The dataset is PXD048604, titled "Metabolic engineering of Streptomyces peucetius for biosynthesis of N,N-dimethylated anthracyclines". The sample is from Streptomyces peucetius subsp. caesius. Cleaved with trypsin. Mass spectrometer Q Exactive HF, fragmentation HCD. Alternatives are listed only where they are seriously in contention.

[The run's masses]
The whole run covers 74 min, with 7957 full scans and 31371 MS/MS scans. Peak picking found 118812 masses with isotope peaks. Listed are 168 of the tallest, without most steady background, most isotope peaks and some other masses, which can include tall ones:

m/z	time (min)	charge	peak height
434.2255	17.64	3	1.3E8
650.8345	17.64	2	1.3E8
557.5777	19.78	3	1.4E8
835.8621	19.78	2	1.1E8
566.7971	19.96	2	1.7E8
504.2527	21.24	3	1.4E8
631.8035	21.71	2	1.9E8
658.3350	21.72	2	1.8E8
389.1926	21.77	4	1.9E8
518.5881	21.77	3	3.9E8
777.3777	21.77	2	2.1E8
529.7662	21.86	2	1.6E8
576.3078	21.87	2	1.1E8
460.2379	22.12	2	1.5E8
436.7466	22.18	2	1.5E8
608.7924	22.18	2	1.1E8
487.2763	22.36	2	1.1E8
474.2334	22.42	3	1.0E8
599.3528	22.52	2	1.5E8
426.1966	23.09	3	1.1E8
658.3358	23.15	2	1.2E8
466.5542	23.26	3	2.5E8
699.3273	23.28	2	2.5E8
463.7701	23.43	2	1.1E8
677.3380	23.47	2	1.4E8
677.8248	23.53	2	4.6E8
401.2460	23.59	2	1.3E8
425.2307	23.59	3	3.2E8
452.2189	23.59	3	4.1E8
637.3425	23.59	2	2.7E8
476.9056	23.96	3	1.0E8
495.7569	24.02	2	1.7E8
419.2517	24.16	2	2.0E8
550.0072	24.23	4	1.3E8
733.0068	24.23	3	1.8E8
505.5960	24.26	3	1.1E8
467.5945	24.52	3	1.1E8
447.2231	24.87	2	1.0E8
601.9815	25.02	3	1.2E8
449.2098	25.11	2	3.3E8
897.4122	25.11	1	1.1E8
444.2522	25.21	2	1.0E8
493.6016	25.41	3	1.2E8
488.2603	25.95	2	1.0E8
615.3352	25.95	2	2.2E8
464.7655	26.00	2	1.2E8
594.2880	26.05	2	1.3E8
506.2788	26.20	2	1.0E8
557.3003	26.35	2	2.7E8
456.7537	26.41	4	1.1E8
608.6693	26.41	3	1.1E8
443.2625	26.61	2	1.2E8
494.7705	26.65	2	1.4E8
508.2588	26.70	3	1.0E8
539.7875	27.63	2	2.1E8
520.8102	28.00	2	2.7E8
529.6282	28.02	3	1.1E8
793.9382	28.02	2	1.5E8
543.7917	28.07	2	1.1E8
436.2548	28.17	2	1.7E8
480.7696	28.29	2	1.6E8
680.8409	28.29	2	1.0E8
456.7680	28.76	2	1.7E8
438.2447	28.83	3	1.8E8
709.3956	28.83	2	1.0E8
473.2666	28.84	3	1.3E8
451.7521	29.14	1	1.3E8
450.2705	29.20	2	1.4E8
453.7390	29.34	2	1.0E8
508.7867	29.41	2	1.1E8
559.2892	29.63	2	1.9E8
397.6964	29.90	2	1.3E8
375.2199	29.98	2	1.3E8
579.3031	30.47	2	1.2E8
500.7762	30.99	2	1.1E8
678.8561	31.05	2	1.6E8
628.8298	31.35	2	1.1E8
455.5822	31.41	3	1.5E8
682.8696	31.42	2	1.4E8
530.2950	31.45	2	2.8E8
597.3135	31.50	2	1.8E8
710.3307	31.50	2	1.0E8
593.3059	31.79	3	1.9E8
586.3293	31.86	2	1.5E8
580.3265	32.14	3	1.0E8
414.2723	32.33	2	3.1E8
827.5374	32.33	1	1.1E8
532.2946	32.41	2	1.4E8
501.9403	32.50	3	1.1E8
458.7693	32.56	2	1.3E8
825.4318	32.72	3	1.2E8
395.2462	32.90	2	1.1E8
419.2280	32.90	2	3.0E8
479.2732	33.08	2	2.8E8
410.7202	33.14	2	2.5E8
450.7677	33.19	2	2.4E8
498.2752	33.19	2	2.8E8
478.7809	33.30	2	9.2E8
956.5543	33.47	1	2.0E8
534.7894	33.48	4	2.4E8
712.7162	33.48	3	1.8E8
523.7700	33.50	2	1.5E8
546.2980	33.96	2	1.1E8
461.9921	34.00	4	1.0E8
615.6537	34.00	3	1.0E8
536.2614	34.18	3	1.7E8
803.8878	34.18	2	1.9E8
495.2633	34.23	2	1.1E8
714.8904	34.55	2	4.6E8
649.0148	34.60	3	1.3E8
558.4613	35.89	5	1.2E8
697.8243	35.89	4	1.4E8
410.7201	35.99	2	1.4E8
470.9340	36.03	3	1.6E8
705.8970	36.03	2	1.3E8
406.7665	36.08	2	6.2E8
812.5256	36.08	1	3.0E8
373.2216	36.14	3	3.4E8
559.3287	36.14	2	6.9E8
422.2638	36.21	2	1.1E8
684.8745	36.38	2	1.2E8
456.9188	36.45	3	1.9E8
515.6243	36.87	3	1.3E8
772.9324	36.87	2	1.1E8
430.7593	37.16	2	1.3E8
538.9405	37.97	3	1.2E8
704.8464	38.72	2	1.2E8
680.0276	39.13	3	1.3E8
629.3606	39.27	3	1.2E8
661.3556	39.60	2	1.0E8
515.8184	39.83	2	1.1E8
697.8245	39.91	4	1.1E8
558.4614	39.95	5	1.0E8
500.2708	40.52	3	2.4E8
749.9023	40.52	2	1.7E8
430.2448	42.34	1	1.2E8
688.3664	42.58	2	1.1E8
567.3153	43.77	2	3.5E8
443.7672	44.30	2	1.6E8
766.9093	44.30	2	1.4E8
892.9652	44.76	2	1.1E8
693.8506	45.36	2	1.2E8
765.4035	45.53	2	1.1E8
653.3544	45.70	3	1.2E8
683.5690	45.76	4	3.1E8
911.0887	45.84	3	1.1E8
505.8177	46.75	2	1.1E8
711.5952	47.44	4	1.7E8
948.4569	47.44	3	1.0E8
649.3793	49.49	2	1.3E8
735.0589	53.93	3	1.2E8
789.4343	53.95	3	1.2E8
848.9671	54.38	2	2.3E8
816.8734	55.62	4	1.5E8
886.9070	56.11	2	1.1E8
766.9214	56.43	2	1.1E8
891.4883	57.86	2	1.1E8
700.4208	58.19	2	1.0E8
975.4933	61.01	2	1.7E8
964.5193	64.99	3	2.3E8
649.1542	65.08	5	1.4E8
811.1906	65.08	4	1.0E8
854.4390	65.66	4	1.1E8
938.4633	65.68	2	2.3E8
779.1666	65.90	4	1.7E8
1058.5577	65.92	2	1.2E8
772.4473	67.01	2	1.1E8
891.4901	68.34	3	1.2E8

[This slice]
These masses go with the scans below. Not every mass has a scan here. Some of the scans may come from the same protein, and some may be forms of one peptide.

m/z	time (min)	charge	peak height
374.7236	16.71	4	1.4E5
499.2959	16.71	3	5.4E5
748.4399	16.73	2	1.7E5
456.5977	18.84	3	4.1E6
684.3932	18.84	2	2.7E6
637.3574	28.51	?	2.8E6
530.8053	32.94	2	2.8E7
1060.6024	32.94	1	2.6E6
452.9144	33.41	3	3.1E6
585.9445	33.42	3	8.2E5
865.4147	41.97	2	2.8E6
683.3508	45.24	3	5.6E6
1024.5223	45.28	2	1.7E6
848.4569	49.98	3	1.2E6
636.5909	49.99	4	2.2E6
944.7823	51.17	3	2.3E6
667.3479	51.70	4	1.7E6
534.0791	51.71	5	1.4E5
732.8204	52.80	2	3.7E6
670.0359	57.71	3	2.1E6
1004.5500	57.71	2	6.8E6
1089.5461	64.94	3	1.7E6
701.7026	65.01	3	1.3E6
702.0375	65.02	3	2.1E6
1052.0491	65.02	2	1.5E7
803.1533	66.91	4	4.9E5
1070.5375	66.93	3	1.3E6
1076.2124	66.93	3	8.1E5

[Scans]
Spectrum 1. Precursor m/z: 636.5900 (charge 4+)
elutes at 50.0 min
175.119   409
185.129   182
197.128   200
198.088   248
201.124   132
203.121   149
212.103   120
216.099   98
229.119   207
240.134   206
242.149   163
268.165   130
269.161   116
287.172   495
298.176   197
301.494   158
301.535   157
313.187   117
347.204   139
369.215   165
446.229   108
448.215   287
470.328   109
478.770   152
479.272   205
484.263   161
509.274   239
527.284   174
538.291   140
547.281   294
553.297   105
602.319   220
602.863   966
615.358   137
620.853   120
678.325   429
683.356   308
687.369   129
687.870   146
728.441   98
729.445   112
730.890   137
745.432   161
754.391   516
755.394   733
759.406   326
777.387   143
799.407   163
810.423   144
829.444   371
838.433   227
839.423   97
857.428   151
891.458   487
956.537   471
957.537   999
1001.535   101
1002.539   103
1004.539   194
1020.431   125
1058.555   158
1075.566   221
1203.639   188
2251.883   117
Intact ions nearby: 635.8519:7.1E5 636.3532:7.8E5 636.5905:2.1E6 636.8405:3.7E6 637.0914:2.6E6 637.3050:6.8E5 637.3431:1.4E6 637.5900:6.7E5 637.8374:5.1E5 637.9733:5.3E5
Candidate: TPVASALDLGTGSGIQALHAAQHATR [99%]
Ions assigned: 175.119 y1, 185.129 int. AL, 197.128 int. PV, 198.088 int. GTG-H2O, 201.124 int. LD-CO, 216.099 int. GTG, 229.119 int. LD, 242.149 int. IQ, 268.165 int. PVA, 298.176 b3, 313.187 int. IQA, 347.204 y3, 369.215 b4, 446.229 y8^2+, 484.263 y4, 509.274 b6-H2O, 527.284 b6, 538.291 y10^2+, 602.319 y11^2+, 683.356 y6, 687.369 y13^2+, 687.870 y13^2+ M+1, 730.890 y14^2+, 754.391 y7, 755.394 b8, 759.406 y15^2+, 829.444 y17-H2O^2+, 838.433 y17^2+, 891.458 y8, 1004.539 y9, 1058.555 y10-NH3, 1075.566 y10, 1203.639 y11

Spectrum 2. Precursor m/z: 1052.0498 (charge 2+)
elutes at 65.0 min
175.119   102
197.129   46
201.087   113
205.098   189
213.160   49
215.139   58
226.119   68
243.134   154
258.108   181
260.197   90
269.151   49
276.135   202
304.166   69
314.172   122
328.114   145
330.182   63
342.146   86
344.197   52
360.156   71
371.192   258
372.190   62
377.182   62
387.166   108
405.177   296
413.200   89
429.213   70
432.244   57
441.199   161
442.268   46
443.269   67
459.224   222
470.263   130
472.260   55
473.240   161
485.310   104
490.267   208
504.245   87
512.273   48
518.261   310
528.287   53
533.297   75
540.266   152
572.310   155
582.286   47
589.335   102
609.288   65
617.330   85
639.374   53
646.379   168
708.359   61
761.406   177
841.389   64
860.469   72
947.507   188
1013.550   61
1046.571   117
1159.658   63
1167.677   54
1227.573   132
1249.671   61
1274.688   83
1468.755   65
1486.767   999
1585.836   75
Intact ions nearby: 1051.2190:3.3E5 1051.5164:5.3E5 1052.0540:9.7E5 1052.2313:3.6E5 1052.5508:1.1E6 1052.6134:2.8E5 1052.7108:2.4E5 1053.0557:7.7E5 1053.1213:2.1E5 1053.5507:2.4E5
Candidate: FGAELVPDDIVSVDLTGDIK [99%]
Protein: Thioredoxin reductase (trxB, A0ABY6I8M1)
Ions assigned: 197.129 int. VP, 201.087 int. AE, 205.098 b2, 213.160 int. LV, 215.139 int. LT, 243.134 int. EL, 258.108 int. GAE, 260.197 y2, 276.135 b3, 314.172 int. AEL, 328.114 int. PDD, 371.192 int. GAEL, 377.182 a4, 387.166 b4-H2O, 405.177 b4, 432.244 y4, 441.199 int. PDDI, 490.267 a5, 518.261 b5, 533.297 y5, 540.266 int. PDDIV, 589.335 a6, 617.330 b6, 646.379 y6, 761.406 y7, 860.469 y8, 947.507 y9, 1046.571 y10, 1159.658 y11, 1274.688 y12, 1468.755 y14-H2O, 1486.767 y14, 1585.836 y15

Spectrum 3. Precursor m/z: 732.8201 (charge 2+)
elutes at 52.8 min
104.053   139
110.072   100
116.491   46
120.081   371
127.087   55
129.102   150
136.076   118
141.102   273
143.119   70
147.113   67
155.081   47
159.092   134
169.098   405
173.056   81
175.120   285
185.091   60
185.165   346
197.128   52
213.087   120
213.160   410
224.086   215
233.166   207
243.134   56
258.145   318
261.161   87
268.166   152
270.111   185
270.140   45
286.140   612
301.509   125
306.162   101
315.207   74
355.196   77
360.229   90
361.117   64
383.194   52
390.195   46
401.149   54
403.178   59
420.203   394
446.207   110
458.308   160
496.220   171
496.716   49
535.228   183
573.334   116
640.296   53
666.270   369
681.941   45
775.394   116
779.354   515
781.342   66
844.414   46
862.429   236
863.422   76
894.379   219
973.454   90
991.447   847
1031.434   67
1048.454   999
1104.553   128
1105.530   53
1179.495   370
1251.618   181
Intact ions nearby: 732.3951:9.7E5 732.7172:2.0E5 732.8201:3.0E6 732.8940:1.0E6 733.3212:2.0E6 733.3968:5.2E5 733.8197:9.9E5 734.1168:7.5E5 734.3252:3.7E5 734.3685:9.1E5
Candidate: DGIMGPDLMDNMR [99%]
Protein: Thioredoxin reductase (trxB, A0ABY6I8M1)
Ions assigned: 104.053 imm. M, 127.087 int. GP-CO, 155.081 int. GP, 173.056 b2, 175.120 y1, 185.091 int. PD-CO, 213.087 int. PD, 258.145 a3, 270.111 int. GPD, 286.140 b3, 306.162 y2, 361.117 int. MDN, 383.194 int. GPDL, 401.149 int. MGPD, 403.178 y3-NH3, 420.203 y3, 496.220 y8^2+, 535.228 y4, 666.270 y5, 779.354 y6, 894.379 y7, 1031.434 y9-NH3, 1048.454 y9, 1179.495 y10

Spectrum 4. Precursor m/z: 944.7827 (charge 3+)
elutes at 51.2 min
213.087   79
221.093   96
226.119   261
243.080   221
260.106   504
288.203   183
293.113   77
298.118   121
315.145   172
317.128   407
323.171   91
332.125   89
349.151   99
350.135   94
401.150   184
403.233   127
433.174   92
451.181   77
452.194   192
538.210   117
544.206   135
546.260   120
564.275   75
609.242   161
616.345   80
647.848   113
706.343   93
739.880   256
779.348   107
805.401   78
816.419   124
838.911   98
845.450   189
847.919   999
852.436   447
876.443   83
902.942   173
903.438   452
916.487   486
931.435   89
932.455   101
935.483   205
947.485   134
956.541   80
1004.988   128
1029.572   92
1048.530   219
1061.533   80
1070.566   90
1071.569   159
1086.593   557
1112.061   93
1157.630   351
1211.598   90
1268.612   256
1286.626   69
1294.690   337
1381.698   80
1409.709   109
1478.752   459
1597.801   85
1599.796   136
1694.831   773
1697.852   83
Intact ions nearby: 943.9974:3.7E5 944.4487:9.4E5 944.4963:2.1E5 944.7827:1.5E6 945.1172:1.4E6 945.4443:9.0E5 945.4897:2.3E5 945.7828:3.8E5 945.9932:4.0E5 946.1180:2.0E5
Candidate: MQGYETLWQPGMDHAGIATQNVVER isolated at M+1 [99%]
Ions assigned: 221.093 int. GY, 226.119 int. QP, 243.080 b2-NH3, 260.106 b2, 293.113 int. YE, 315.145 int. WQ, 317.128 b3, 332.125 int. GYE-H2O, 349.151 int. QGY, 350.135 int. GYE, 401.150 int. PGMD, 403.233 y3, 451.181 int. GYET, 538.210 int. PGMDH, 616.345 y5, 647.848 y12^2+, 838.911 y16-H2O^2+, 845.450 y7, 847.919 y16^2+, 902.942 y17-H2O^2+, 903.438 y17-NH3^2+, 916.487 y8, 1004.988 y18^2+, 1029.572 y9, 1061.533 y19^2+, 1086.593 y10, 1112.061 y20^2+, 1157.630 y11, 1286.626 y23^2+, 1294.690 y12, 1409.709 y13, 1694.831 y16

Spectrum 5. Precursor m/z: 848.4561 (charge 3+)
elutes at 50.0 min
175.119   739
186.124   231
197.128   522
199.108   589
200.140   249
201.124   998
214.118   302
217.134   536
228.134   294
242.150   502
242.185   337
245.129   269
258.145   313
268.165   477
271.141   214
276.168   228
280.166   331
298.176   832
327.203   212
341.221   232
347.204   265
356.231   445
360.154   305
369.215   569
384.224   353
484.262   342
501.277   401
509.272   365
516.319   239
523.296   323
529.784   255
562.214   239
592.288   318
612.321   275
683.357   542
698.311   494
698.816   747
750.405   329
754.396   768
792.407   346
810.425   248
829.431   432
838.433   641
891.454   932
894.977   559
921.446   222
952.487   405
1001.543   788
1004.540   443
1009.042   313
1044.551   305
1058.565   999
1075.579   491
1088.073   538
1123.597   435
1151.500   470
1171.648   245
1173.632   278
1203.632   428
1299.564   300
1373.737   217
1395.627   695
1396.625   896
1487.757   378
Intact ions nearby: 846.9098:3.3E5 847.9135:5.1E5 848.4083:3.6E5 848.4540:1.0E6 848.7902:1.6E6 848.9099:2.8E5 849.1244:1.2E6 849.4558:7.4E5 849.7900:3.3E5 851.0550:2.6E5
The same neutral mass as scan 1, in a different charge state and at about the same time. Recurring here: that scan's y4, y6, y7, y8, y9, y10, y11 and y17^2+.
Candidate: TPVASALDLGTGSGIQALHAAQHATR [90%]
Ions assigned: 175.119 y1, 197.128 int. PV, 199.108 b2, 242.150 int. IQ, 258.145 int. VAS, 268.165 int. PVA, 271.141 int. AAQ, 276.168 y2, 280.166 b3-H2O, 298.176 b3, 341.221 a4, 347.204 y3, 369.215 b4, 484.262 y4, 509.272 b6-H2O, 529.784 y10-NH3^2+, 612.321 y5, 683.357 y6, 750.405 y15-H2O^2+, 754.396 y7, 829.431 y17-H2O^2+, 838.433 y17^2+, 891.454 y8, 894.977 y18^2+, 952.487 y19^2+, 1004.540 y9, 1009.042 y20^2+, 1044.551 y21^2+, 1075.579 y10, 1088.073 y22^2+, 1123.597 y23^2+, 1203.632 y11, 1373.737 y13
Further peaks fit a co-eluting peptide: SLVPFDDETVC(+57.02)ASVR, 2+, precursor 847.91. Ions: 201.124 b2, 592.288 y5, 792.407 y7, 921.446 y8, 1151.500 y10, 1395.627 y12

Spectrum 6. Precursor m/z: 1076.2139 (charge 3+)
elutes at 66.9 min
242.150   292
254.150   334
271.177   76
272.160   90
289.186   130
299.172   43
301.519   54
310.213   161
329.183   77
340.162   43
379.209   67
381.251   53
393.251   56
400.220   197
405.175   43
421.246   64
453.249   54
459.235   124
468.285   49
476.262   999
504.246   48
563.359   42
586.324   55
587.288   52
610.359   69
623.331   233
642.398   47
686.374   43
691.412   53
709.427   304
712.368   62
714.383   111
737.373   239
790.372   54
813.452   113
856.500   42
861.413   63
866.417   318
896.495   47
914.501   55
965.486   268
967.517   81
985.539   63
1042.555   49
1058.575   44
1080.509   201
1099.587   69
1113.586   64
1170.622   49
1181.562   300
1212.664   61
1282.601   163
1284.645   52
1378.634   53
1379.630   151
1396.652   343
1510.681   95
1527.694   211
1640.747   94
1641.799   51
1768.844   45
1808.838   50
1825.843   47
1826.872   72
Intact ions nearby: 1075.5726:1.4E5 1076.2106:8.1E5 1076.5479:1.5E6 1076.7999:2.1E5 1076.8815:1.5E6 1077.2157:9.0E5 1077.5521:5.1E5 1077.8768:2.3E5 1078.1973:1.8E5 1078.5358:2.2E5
Candidate: ASLQPLVFEGAVTAGGALM(+15.99)NTTDVENFPGFR isolated at M+1 [90%]
Protein: Thioredoxin reductase (trxB, A0ABY6I8M1)
Ions assigned: 242.150 int. LQ, 254.150 b3-H2O, 272.160 b3, 299.172 int. GGAL, 310.213 int. PLV, 329.183 int. SLQ, 379.209 y3, 400.220 b4, 405.175 int. FEGA, 459.235 y4-NH3, 476.262 y4, 586.324 int. PLVFE, 610.359 b6, 623.331 y5, 691.412 b7-H2O, 709.427 b7, 737.373 y6, 856.500 b8, 866.417 y7, 965.486 y8, 967.517 b9-H2O, 985.539 b9, 1042.555 b10, 1080.509 y9, 1113.586 b11, 1181.562 y10, 1212.664 b12, 1282.601 y11, 1378.634 y12-H2O, 1379.630 y12-NH3, 1396.652 y12

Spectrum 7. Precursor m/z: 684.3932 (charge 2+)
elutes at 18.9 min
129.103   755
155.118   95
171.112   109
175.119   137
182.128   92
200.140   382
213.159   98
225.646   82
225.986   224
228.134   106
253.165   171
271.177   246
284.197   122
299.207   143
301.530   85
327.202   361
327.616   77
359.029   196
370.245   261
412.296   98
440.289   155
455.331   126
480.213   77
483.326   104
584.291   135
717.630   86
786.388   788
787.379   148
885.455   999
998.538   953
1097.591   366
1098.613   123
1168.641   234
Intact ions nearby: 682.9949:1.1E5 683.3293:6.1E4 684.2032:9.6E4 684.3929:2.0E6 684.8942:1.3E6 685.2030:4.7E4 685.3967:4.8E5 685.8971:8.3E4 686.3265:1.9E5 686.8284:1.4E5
Candidate: AKAVIVTTGSQHR [99%]
Protein: Thioredoxin reductase (trxB, A0ABY6I8M1)
Ions assigned: 171.112 int. AV, 175.119 y1, 182.128 b2-H2O, 200.140 b2, 213.159 int. VI, 253.165 b3-H2O, 271.177 b3, 284.197 int. AVI, 299.207 int. KAV, 370.245 b4, 483.326 b5, 584.291 y5, 786.388 y7, 885.455 y8, 998.538 y9, 1168.641 y11

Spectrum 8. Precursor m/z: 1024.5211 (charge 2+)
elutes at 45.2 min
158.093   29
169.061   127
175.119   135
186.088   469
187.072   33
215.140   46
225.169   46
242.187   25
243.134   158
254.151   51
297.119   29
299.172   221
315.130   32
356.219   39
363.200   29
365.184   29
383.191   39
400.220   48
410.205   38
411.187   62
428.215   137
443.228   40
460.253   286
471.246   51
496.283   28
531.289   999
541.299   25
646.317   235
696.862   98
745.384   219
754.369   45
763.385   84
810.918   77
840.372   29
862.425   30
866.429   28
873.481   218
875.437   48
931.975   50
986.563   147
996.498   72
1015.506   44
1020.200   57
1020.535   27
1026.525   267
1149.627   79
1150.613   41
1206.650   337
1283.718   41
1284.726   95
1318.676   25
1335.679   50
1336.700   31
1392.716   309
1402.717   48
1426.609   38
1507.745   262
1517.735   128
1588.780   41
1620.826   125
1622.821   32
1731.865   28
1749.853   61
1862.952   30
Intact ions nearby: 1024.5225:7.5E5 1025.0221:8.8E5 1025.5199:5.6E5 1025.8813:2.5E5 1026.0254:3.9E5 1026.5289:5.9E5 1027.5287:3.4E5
Candidate: GQLELDGEGYLKVDAPSTR [99%]
Protein: Thioredoxin reductase (trxB, A0ABY6I8M1)
Ions assigned: 158.093 a2, 169.061 b2-NH3, 175.119 y1, 186.088 b2, 187.072 int. GE, 215.140 int. LE-CO, 242.187 int. LK, 243.134 int. LE, 299.172 b3, 356.219 int. LEL, 363.200 y3, 383.191 int. VDAP, 400.220 a4, 410.205 b4-H2O, 411.187 b4-NH3, 428.215 b4, 443.228 y4-NH3, 460.253 y4, 471.246 int. LELD, 531.289 y5, 541.299 b5, 646.317 y6, 696.862 y13^2+, 745.384 y7, 754.369 y14^2+, 810.918 y15^2+, 866.429 y16-H2O^2+, 873.481 y8, 875.437 y16^2+, 931.975 y17^2+, 986.563 y9, 1015.506 p-H2O^2+, 1149.627 y10, 1206.650 y11, 1318.676 y12-NH3, 1392.716 y13, 1402.717 b13, 1507.745 y14, 1588.780 b15, 1620.826 y15, 1731.865 y16-H2O, 1749.853 y16, 1862.952 y17

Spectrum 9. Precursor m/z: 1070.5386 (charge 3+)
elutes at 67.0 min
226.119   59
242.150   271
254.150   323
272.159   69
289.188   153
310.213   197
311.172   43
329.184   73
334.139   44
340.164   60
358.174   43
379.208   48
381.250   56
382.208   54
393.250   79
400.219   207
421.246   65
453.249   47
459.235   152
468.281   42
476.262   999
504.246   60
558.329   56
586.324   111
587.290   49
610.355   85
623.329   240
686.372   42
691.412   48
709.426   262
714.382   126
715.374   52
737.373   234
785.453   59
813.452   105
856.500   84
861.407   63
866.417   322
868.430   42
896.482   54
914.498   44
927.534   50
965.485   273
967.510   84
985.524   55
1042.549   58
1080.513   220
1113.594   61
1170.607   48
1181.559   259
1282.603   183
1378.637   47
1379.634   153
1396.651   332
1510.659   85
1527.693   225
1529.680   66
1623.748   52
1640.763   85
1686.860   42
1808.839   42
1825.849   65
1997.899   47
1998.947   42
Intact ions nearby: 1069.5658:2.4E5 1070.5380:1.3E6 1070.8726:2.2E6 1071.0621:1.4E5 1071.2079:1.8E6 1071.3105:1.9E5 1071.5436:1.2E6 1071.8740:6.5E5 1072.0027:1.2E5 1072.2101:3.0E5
Candidate: ASLQPLVFEGAVTAGGALMNTTDVENFPGFR [99%]
Protein: Thioredoxin reductase (trxB, A0ABY6I8M1)
Ions assigned: 226.119 int. QP, 242.150 int. LQ, 254.150 b3-H2O, 272.159 b3, 310.213 int. PLV, 311.172 int. SLQ-H2O, 329.184 int. SLQ, 334.139 int. FEG, 379.208 y3, 382.208 b4-H2O, 400.219 b4, 459.235 y4-NH3, 476.262 y4, 586.324 int. PLVFE, 610.355 b6, 623.329 y5, 691.412 b7-H2O, 709.426 b7, 737.373 y6, 856.500 b8, 866.417 y7, 965.485 y8, 1042.549 b10, 1080.513 y9, 1113.594 b11, 1181.559 y10, 1282.603 y11, 1378.637 y12-H2O, 1379.634 y12-NH3, 1396.651 y12, 1510.659 y13-NH3, 1527.693 y13, 1623.748 y14-NH3, 1640.763 y14, 1808.839 y17-NH3, 1825.849 y17

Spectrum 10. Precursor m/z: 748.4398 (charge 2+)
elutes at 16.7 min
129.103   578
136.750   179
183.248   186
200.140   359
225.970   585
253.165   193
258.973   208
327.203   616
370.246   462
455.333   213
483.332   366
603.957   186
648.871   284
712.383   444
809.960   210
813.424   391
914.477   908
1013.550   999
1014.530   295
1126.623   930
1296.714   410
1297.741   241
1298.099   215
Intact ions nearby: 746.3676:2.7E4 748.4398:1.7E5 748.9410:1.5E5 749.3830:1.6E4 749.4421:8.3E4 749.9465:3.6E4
Relative to scan 7, the neutral mass is about 128.09 Da heavier. Shared peaks include scan 7's b2, b4 and b5. Shifted by that mass: scan 7's y5 to 712.383 (y6 here), y7 to 914.477 (y8 here), y8 to 1013.550 (y9 here), y9 to 1126.623 (y10 here), y11 to 1296.714 (y12 here).
Candidate: AKAVIVTTGSQHRK [90%]
Protein: Thioredoxin reductase (trxB, A0ABY6I8M1)
Ions assigned: 129.103 y1-H2O, 200.140 b2, 253.165 b3-H2O, 370.246 b4, 455.333 a5, 483.332 b5, 648.871 y12^2+, 712.383 y6, 813.424 y7, 914.477 y8, 1013.550 y9, 1126.623 y10, 1296.714 y12

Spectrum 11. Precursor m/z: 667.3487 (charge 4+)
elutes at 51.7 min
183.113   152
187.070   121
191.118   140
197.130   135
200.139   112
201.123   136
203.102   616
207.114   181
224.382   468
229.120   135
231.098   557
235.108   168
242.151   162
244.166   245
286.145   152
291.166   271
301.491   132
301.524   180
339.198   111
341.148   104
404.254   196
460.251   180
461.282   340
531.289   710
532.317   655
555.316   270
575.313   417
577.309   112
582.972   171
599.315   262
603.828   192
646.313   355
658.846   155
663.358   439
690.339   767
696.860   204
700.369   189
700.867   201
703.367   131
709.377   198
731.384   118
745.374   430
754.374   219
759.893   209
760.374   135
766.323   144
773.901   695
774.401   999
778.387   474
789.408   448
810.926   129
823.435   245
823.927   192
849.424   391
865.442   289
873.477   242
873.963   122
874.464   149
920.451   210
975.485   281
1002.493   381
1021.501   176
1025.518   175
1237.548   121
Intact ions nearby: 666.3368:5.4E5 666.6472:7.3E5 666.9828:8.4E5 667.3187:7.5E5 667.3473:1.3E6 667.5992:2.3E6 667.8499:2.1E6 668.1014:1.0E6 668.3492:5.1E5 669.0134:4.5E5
Compared with scan 8, the neutral mass is about 618.34 Da heavier. Shared peaks include scan 8's y4, y5, y6, y7, y8, y13^2+, y14^2+ and y15^2+.
Candidate: TELFKGQLELDGEGYLKVDAPSTR [90%]
Protein: Thioredoxin reductase (trxB, A0ABY6I8M1)
Ions assigned: 203.102 a2, 231.098 b2, 460.251 y4, 531.289 y5, 575.313 y10^2+, 603.828 y11^2+, 646.313 y6, 696.860 y13^2+, 745.374 y7, 754.374 y14^2+, 810.926 y15^2+, 873.477 y8

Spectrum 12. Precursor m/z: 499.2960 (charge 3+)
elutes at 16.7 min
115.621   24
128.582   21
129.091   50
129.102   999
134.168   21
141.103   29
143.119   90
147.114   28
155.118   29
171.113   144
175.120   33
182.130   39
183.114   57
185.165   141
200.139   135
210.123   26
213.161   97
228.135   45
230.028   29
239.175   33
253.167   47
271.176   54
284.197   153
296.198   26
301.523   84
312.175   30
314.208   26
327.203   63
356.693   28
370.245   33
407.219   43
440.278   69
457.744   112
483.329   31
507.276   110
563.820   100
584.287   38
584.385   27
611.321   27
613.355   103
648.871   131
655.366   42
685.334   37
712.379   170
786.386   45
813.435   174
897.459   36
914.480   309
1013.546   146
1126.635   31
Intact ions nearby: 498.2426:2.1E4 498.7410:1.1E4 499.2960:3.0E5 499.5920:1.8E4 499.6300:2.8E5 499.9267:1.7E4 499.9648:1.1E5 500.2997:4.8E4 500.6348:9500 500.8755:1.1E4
The same neutral mass as scan 10, at another charge and at about the same time. Recurring here: scan 10's b4, b5, y6, y7, y8, y9, y10 and y12^2+.
Candidate: AKAVIVTTGSQHRK [99%]
Protein: Thioredoxin reductase (trxB, A0ABY6I8M1)
Ions assigned: 129.102 y1-H2O, 143.119 int. AV-CO, 147.114 y1, 171.113 int. AV, 182.130 b2-H2O, 183.114 b2-NH3, 185.165 int. VI-CO, 200.139 b2, 213.161 int. VI, 253.167 b3-H2O, 271.176 b3, 284.197 int. AVI, 296.198 int. IVT-H2O, 314.208 int. IVT, 356.693 y6^2+, 370.245 b4, 407.219 y7^2+, 440.278 y3, 457.744 y8^2+, 483.329 b5, 507.276 y9^2+, 563.820 y10^2+, 613.355 y11^2+, 648.871 y12^2+, 655.366 y5, 712.379 y6, 813.435 y7, 897.459 y8-NH3, 914.480 y8, 1013.546 y9, 1126.635 y10

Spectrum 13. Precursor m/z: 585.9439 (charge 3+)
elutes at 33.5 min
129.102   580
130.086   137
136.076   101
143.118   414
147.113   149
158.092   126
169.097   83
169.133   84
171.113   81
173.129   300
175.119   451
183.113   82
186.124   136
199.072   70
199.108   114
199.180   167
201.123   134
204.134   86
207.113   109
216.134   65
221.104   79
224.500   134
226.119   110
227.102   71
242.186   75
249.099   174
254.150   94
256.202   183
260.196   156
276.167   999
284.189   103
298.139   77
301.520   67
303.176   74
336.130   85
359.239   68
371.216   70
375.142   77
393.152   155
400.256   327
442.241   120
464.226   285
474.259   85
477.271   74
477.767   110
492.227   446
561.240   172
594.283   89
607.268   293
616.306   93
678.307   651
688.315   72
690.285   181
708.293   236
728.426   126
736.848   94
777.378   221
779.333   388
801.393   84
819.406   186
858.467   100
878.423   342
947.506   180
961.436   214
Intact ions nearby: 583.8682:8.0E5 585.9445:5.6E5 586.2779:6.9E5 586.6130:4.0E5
Candidate: MGWVSAGGYEVALDDGK isolated at M+1 [20%]; alternatively TALADAPHHAHGSEDAR [15%]
Ions assigned, assuming the first: 129.102 y1-H2O, 130.086 y1-NH3, 136.076 imm. Y, 147.113 y1, 186.124 y2-H2O, 204.134 y2, 375.142 b3, 561.240 b5

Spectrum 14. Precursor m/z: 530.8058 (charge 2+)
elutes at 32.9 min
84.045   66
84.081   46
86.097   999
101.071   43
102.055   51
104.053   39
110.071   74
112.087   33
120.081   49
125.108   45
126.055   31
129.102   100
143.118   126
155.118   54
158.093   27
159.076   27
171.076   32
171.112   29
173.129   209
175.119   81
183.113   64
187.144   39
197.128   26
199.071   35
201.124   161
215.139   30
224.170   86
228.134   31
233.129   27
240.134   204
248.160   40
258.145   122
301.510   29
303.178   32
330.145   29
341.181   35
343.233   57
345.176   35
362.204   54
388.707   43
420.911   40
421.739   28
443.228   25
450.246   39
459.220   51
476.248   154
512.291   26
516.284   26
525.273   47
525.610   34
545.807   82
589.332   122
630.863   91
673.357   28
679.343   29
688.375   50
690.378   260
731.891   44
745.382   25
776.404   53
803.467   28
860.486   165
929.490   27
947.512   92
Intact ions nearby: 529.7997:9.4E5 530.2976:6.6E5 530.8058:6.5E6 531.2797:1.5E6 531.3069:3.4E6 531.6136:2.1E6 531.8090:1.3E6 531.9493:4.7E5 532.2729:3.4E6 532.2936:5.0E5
Candidate: LSGLTLNNTK [99%]
Protein: Thioredoxin reductase (trxB, A0ABY6I8M1)
Ions assigned: 84.081 imm. K-NH3, 86.097 imm. L/I, 129.102 y1-H2O, 143.118 int. GL-CO, 171.112 int. GL, 173.129 a2, 183.113 b2-H2O, 187.144 int. LT-CO, 197.128 int. LT-H2O, 201.124 b2, 215.139 int. LT, 228.134 int. LN, 240.134 b3-H2O, 248.160 y2, 258.145 b3, 345.176 y3-NH3, 362.204 y3, 421.739 y8-H2O^2+, 443.228 int. TLNN, 459.220 y4-NH3, 476.248 y4, 589.332 y5, 673.357 y6-NH3, 690.378 y6, 803.467 y7, 860.486 y8, 947.512 y9

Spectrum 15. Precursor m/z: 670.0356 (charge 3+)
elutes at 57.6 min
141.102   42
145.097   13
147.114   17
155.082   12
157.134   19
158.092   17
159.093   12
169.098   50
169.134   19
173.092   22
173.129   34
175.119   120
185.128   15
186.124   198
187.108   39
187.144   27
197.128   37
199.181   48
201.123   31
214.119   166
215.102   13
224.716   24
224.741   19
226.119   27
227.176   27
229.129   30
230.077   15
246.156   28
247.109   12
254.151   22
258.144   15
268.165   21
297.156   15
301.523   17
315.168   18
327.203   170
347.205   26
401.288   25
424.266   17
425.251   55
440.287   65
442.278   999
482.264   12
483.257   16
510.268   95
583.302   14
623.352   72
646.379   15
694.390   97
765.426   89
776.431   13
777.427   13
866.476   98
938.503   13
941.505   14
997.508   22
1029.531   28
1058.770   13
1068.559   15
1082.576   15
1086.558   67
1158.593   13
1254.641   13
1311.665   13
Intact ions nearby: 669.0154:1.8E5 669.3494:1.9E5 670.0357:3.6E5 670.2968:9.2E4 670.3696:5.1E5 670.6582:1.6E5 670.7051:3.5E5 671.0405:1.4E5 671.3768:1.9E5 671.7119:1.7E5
Candidate: NVIIIGSGPAGYTAALYTAR [99%]
Protein: Thioredoxin reductase (trxB, A0ABY6I8M1)
Ions assigned: 141.102 int. PA-CO, 145.097 int. TA-CO, 155.082 int. GP, 157.134 int. AL-CO, 158.092 y1-NH3, 169.098 int. PA, 173.092 int. TA, 175.119 y1, 185.128 int. AL, 186.124 a2, 199.181 int. II-CO, 214.119 b2, 226.119 int. GPA, 227.176 int. II, 229.129 y2-NH3, 246.156 y2, 258.144 int. IGS, 315.168 int. IGSG, 327.203 b3, 347.205 y3, 440.287 b4, 510.268 y4, 623.352 y5, 694.390 y6, 765.426 y7, 866.476 y8, 1029.531 y9, 1086.558 y10, 1254.641 y12, 1311.665 y13

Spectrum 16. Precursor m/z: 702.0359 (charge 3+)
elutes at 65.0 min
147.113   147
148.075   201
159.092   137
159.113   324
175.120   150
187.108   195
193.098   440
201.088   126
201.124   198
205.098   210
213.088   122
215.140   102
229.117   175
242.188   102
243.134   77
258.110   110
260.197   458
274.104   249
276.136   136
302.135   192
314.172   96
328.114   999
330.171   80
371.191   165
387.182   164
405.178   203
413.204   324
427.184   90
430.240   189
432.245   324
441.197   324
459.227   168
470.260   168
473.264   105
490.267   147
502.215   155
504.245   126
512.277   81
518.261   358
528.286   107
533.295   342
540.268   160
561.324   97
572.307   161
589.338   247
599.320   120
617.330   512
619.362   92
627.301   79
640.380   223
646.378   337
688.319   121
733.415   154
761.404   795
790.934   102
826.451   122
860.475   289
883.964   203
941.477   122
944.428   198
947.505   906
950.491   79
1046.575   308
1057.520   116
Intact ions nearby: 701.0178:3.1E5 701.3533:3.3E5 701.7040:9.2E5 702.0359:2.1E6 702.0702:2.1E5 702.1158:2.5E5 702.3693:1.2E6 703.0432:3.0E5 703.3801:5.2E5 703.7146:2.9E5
Candidate: FGAELVPDDIVSVDLTGDIK isolated at M+1 [99%]
Protein: Thioredoxin reductase (trxB, A0ABY6I8M1)
Ions assigned: 147.113 y1, 159.113 int. VS-CO, 187.108 int. VS, 201.088 int. AE, 201.124 int. DI-CO, 205.098 b2, 213.088 int. PD, 215.140 int. LT, 229.117 int. DI, 242.188 y2-H2O, 243.134 int. EL, 258.110 int. GAE, 260.197 y2, 274.104 int. TGD, 276.136 b3, 302.135 int. SVD, 314.172 int. AEL, 328.114 int. PDD, 371.191 int. GAEL, 405.178 b4, 427.184 int. VPDD, 432.245 y4, 441.197 int. PDDI, 490.267 a5, 518.261 b5, 533.295 y5, 540.268 int. PDDIV, 589.338 a6, 599.320 b6-H2O, 617.330 b6, 627.301 int. PDDIVS, 646.378 y6, 761.404 y7, 860.475 y8, 944.428 b9, 947.505 y9, 1046.575 y10, 1057.520 b10

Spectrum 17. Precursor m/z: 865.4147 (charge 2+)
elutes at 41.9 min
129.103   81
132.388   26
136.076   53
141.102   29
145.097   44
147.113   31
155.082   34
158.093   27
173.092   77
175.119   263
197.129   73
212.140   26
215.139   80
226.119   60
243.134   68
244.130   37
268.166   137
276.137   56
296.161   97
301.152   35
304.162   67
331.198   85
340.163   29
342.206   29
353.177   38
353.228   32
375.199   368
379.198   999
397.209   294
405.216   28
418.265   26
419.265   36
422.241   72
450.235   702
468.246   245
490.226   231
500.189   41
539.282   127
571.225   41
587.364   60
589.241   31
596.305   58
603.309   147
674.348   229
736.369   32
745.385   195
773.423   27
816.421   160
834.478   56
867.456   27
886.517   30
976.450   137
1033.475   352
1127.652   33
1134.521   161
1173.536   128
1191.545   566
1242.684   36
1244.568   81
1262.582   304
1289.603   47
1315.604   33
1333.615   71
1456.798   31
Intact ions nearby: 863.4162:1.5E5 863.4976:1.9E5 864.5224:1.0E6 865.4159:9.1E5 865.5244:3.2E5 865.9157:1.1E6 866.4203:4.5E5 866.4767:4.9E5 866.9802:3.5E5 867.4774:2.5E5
Candidate: (-17.03)-QAITAAGTGC(+57.02)AAALDAER [99%]
Protein: Thioredoxin reductase (trxB, A0ABY6I8M1)
Ions assigned: 145.097 int. TA-CO, 155.082 a2, 158.093 y1-NH3, 173.092 int. TA, 175.119 y1, 197.129 int. IT-H2O, 215.139 int. IT, 226.119 int. TAA-H2O, 244.130 int. TAA, 268.166 a3, 296.161 b3, 301.152 int. TAAG, 304.162 y2, 375.199 y3, 379.198 b4-H2O, 397.209 b4, 450.235 b5-H2O, 468.246 b5, 490.226 y4, 539.282 b6, 596.305 b7, 603.309 y5, 674.348 y6, 736.369 b9-H2O, 745.385 y7, 816.421 y8, 976.450 y9, 1033.475 y10, 1134.521 y11, 1173.536 y12-H2O, 1191.545 y12, 1244.568 y13-H2O, 1262.582 y13, 1315.604 y14-H2O, 1333.615 y14

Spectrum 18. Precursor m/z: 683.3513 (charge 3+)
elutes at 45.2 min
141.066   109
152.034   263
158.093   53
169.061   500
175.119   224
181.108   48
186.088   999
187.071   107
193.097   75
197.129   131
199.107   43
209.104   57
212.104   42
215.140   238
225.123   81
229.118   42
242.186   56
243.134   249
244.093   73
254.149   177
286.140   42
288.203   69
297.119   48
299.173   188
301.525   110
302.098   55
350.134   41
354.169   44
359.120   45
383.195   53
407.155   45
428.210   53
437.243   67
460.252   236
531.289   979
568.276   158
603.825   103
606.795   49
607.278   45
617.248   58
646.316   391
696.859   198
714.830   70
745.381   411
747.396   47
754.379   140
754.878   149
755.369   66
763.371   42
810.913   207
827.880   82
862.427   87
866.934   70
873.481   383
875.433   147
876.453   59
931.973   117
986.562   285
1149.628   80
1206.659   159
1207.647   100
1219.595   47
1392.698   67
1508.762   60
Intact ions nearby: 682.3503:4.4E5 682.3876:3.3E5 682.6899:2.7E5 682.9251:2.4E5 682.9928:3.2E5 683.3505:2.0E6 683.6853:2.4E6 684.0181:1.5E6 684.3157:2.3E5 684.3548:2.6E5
The same neutral mass as scan 8, in a different charge state and at about the same time. Shared peaks include that scan's y10, y11, y13, y13^2+, y14^2+, y15^2+, y16^2+ and y17^2+.
Candidate: GQLELDGEGYLKVDAPSTR [99%]
Protein: Thioredoxin reductase (trxB, A0ABY6I8M1)
Ions assigned: 158.093 a2, 169.061 b2-NH3, 175.119 y1, 186.088 b2, 187.071 int. GE, 215.140 int. LE-CO, 225.123 int. LE-H2O, 229.118 int. LD, 242.186 int. LK, 243.134 int. LE, 244.093 int. GEG, 286.140 int. LDG, 299.173 b3, 302.098 int. DGE, 350.134 int. EGY, 359.120 int. DGEG, 383.195 int. VDAP, 407.155 int. GEGY, 428.210 b4, 437.243 y8^2+, 460.252 y4, 531.289 y5, 603.825 y11^2+, 646.316 y6, 696.859 y13^2+, 745.381 y7, 754.379 y14^2+, 754.878 y14^2+ M+1, 810.913 y15^2+, 866.934 y16-NH3^2+, 873.481 y8, 875.433 y16^2+, 931.973 y17^2+, 986.562 y9, 1149.628 y10, 1206.659 y11, 1392.698 y13

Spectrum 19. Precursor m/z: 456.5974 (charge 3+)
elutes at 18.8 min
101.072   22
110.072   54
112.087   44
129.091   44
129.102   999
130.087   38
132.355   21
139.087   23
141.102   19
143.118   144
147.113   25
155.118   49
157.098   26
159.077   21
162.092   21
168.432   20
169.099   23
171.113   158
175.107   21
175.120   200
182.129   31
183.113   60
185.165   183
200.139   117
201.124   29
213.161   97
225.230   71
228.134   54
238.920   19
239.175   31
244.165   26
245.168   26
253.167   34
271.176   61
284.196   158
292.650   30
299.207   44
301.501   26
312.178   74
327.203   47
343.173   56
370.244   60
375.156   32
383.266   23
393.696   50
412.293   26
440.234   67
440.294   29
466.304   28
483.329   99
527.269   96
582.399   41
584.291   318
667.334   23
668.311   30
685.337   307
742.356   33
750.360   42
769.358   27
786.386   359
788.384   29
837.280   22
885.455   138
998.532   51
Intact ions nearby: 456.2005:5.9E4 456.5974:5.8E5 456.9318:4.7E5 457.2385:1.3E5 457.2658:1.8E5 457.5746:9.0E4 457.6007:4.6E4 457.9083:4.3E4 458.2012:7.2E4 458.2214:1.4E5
The same neutral mass as scan 7, in a different charge state and at about the same time. The peaks in common include scan 7's b3, b4, b5, y1, y5, y7, y8 and y9.
Candidate: AKAVIVTTGSQHR [98%]
Protein: Thioredoxin reductase (trxB, A0ABY6I8M1)
Ions assigned: 101.072 imm. Q, 110.072 imm. H, 112.087 imm. R-NH3, 143.118 int. AV-CO, 159.077 int. TG, 171.113 int. AV, 175.120 y1, 182.129 b2-H2O, 183.113 b2-NH3, 185.165 int. VI-CO, 200.139 b2, 201.124 int. VT, 213.161 int. VI, 253.167 b3-H2O, 271.176 b3, 284.196 int. AVI, 292.650 y5^2+, 299.207 int. KAV, 312.178 y2, 343.173 y6^2+, 370.244 b4, 383.266 int. AVIV, 393.696 y7^2+, 412.293 int. KAVI, 440.234 y3, 466.304 b5-NH3, 483.329 b5, 527.269 y4, 582.399 b6, 584.291 y5, 667.334 y6-H2O, 668.311 y6-NH3, 685.337 y6, 769.358 y7-NH3, 786.386 y7, 885.455 y8, 998.532 y9

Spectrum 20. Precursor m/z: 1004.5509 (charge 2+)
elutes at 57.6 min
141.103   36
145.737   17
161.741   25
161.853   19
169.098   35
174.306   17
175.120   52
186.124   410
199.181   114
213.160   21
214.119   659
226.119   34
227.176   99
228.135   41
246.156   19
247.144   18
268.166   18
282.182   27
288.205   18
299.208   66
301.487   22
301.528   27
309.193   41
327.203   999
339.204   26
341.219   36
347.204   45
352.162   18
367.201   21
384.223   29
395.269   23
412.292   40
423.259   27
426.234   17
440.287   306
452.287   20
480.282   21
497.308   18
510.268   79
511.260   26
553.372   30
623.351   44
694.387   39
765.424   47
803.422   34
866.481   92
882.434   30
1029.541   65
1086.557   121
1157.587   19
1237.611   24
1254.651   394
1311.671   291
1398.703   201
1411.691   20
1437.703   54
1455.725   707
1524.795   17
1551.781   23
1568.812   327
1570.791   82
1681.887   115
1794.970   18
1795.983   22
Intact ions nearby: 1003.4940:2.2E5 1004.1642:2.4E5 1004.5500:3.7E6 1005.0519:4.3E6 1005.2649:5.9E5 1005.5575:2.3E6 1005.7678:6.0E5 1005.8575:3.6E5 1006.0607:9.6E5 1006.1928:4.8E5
The same neutral mass as scan 15, at another charge and at about the same time. The peaks in common include that scan's y5, y6, y7, y8, y9, y10, y12 and y13.
Candidate: NVIIIGSGPAGYTAALYTAR [99%]
Protein: Thioredoxin reductase (trxB, A0ABY6I8M1)
Ions assigned: 141.103 int. PA-CO, 169.098 int. PA, 175.120 y1, 186.124 a2, 199.181 int. II-CO, 213.160 int. VI, 214.119 b2, 226.119 int. GPA, 227.176 int. II, 246.156 y2, 299.208 a3, 309.193 b3-H2O, 327.203 b3, 347.204 y3, 412.292 a4, 423.259 b4-NH3, 440.287 b4, 510.268 y4, 553.372 b5, 623.351 y5, 694.387 y6, 765.424 y7, 866.481 y8, 1029.541 y9, 1086.557 y10, 1157.587 y11, 1237.611 y12-NH3, 1254.651 y12, 1311.671 y13, 1398.703 y14, 1437.703 y15-H2O, 1455.725 y15, 1551.781 y16-NH3, 1568.812 y16, 1681.887 y17, 1794.970 y18, 1795.983 y18 M+1

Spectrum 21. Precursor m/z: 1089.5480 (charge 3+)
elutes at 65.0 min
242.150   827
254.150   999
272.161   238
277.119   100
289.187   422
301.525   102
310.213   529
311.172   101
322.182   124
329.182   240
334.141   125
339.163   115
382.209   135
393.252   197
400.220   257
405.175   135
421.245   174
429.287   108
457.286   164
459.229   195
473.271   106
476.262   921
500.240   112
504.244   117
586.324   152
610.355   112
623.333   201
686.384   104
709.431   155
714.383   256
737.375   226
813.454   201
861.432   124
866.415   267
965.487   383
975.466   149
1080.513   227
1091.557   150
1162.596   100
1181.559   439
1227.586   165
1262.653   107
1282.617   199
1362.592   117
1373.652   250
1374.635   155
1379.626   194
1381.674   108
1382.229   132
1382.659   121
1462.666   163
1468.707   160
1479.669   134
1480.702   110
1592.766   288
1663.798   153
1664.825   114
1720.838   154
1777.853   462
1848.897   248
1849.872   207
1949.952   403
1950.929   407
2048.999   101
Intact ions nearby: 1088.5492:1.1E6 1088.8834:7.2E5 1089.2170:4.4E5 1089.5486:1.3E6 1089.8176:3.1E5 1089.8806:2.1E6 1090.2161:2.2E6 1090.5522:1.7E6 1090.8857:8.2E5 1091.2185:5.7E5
Candidate: none found

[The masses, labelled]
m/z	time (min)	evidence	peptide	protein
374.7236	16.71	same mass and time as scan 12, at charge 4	AKAVIVTTGSQHRK	trxB
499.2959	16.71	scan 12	AKAVIVTTGSQHRK	trxB
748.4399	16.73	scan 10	AKAVIVTTGSQHRK	trxB
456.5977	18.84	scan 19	AKAVIVTTGSQHR	trxB
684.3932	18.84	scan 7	AKAVIVTTGSQHR	trxB
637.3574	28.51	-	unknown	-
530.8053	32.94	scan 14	LSGLTLNNTK	trxB
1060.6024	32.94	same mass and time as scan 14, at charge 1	LSGLTLNNTK	trxB
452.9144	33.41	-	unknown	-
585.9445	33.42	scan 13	MGWVSAGGYEVALDDGK isolated at M+1 (only a guess)	-
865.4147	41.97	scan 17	(-17.03)-QAITAAGTGC(+57.02)AAALDAER	trxB
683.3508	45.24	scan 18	GQLELDGEGYLKVDAPSTR	trxB
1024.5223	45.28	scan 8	GQLELDGEGYLKVDAPSTR	trxB
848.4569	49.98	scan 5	TPVASALDLGTGSGIQALHAAQHATR	-
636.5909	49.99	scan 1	TPVASALDLGTGSGIQALHAAQHATR	-
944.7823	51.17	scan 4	MQGYETLWQPGMDHAGIATQNVVER isolated at M+1	-
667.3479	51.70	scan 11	TELFKGQLELDGEGYLKVDAPSTR	trxB
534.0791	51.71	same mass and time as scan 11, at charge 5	TELFKGQLELDGEGYLKVDAPSTR	trxB
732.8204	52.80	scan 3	DGIMGPDLMDNMR	trxB
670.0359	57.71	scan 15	NVIIIGSGPAGYTAALYTAR	trxB
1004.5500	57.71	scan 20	NVIIIGSGPAGYTAALYTAR	trxB
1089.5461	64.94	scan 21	unknown	-
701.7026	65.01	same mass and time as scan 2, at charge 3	FGAELVPDDIVSVDLTGDIK	trxB
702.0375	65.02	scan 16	FGAELVPDDIVSVDLTGDIK isolated at M+1	trxB
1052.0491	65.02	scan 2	FGAELVPDDIVSVDLTGDIK	trxB
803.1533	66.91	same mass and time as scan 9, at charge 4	ASLQPLVFEGAVTAGGALMNTTDVENFPGFR	trxB
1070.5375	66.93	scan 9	ASLQPLVFEGAVTAGGALMNTTDVENFPGFR	trxB
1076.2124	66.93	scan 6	ASLQPLVFEGAVTAGGALM(+15.99)NTTDVENFPGFR isolated at M+1	trxB

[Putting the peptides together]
- Scans 2, 3, 6, 7, 8, 9, 10, 11, 12, 14, 15, 16, 17, 18, 19 and 20: 10 peptides of Thioredoxin reductase (trxB, A0ABY6I8M1). These scans cover residues 6-69, 75-94, 106-119, 214-223, 245-268 and 287-304 of its 324 residues.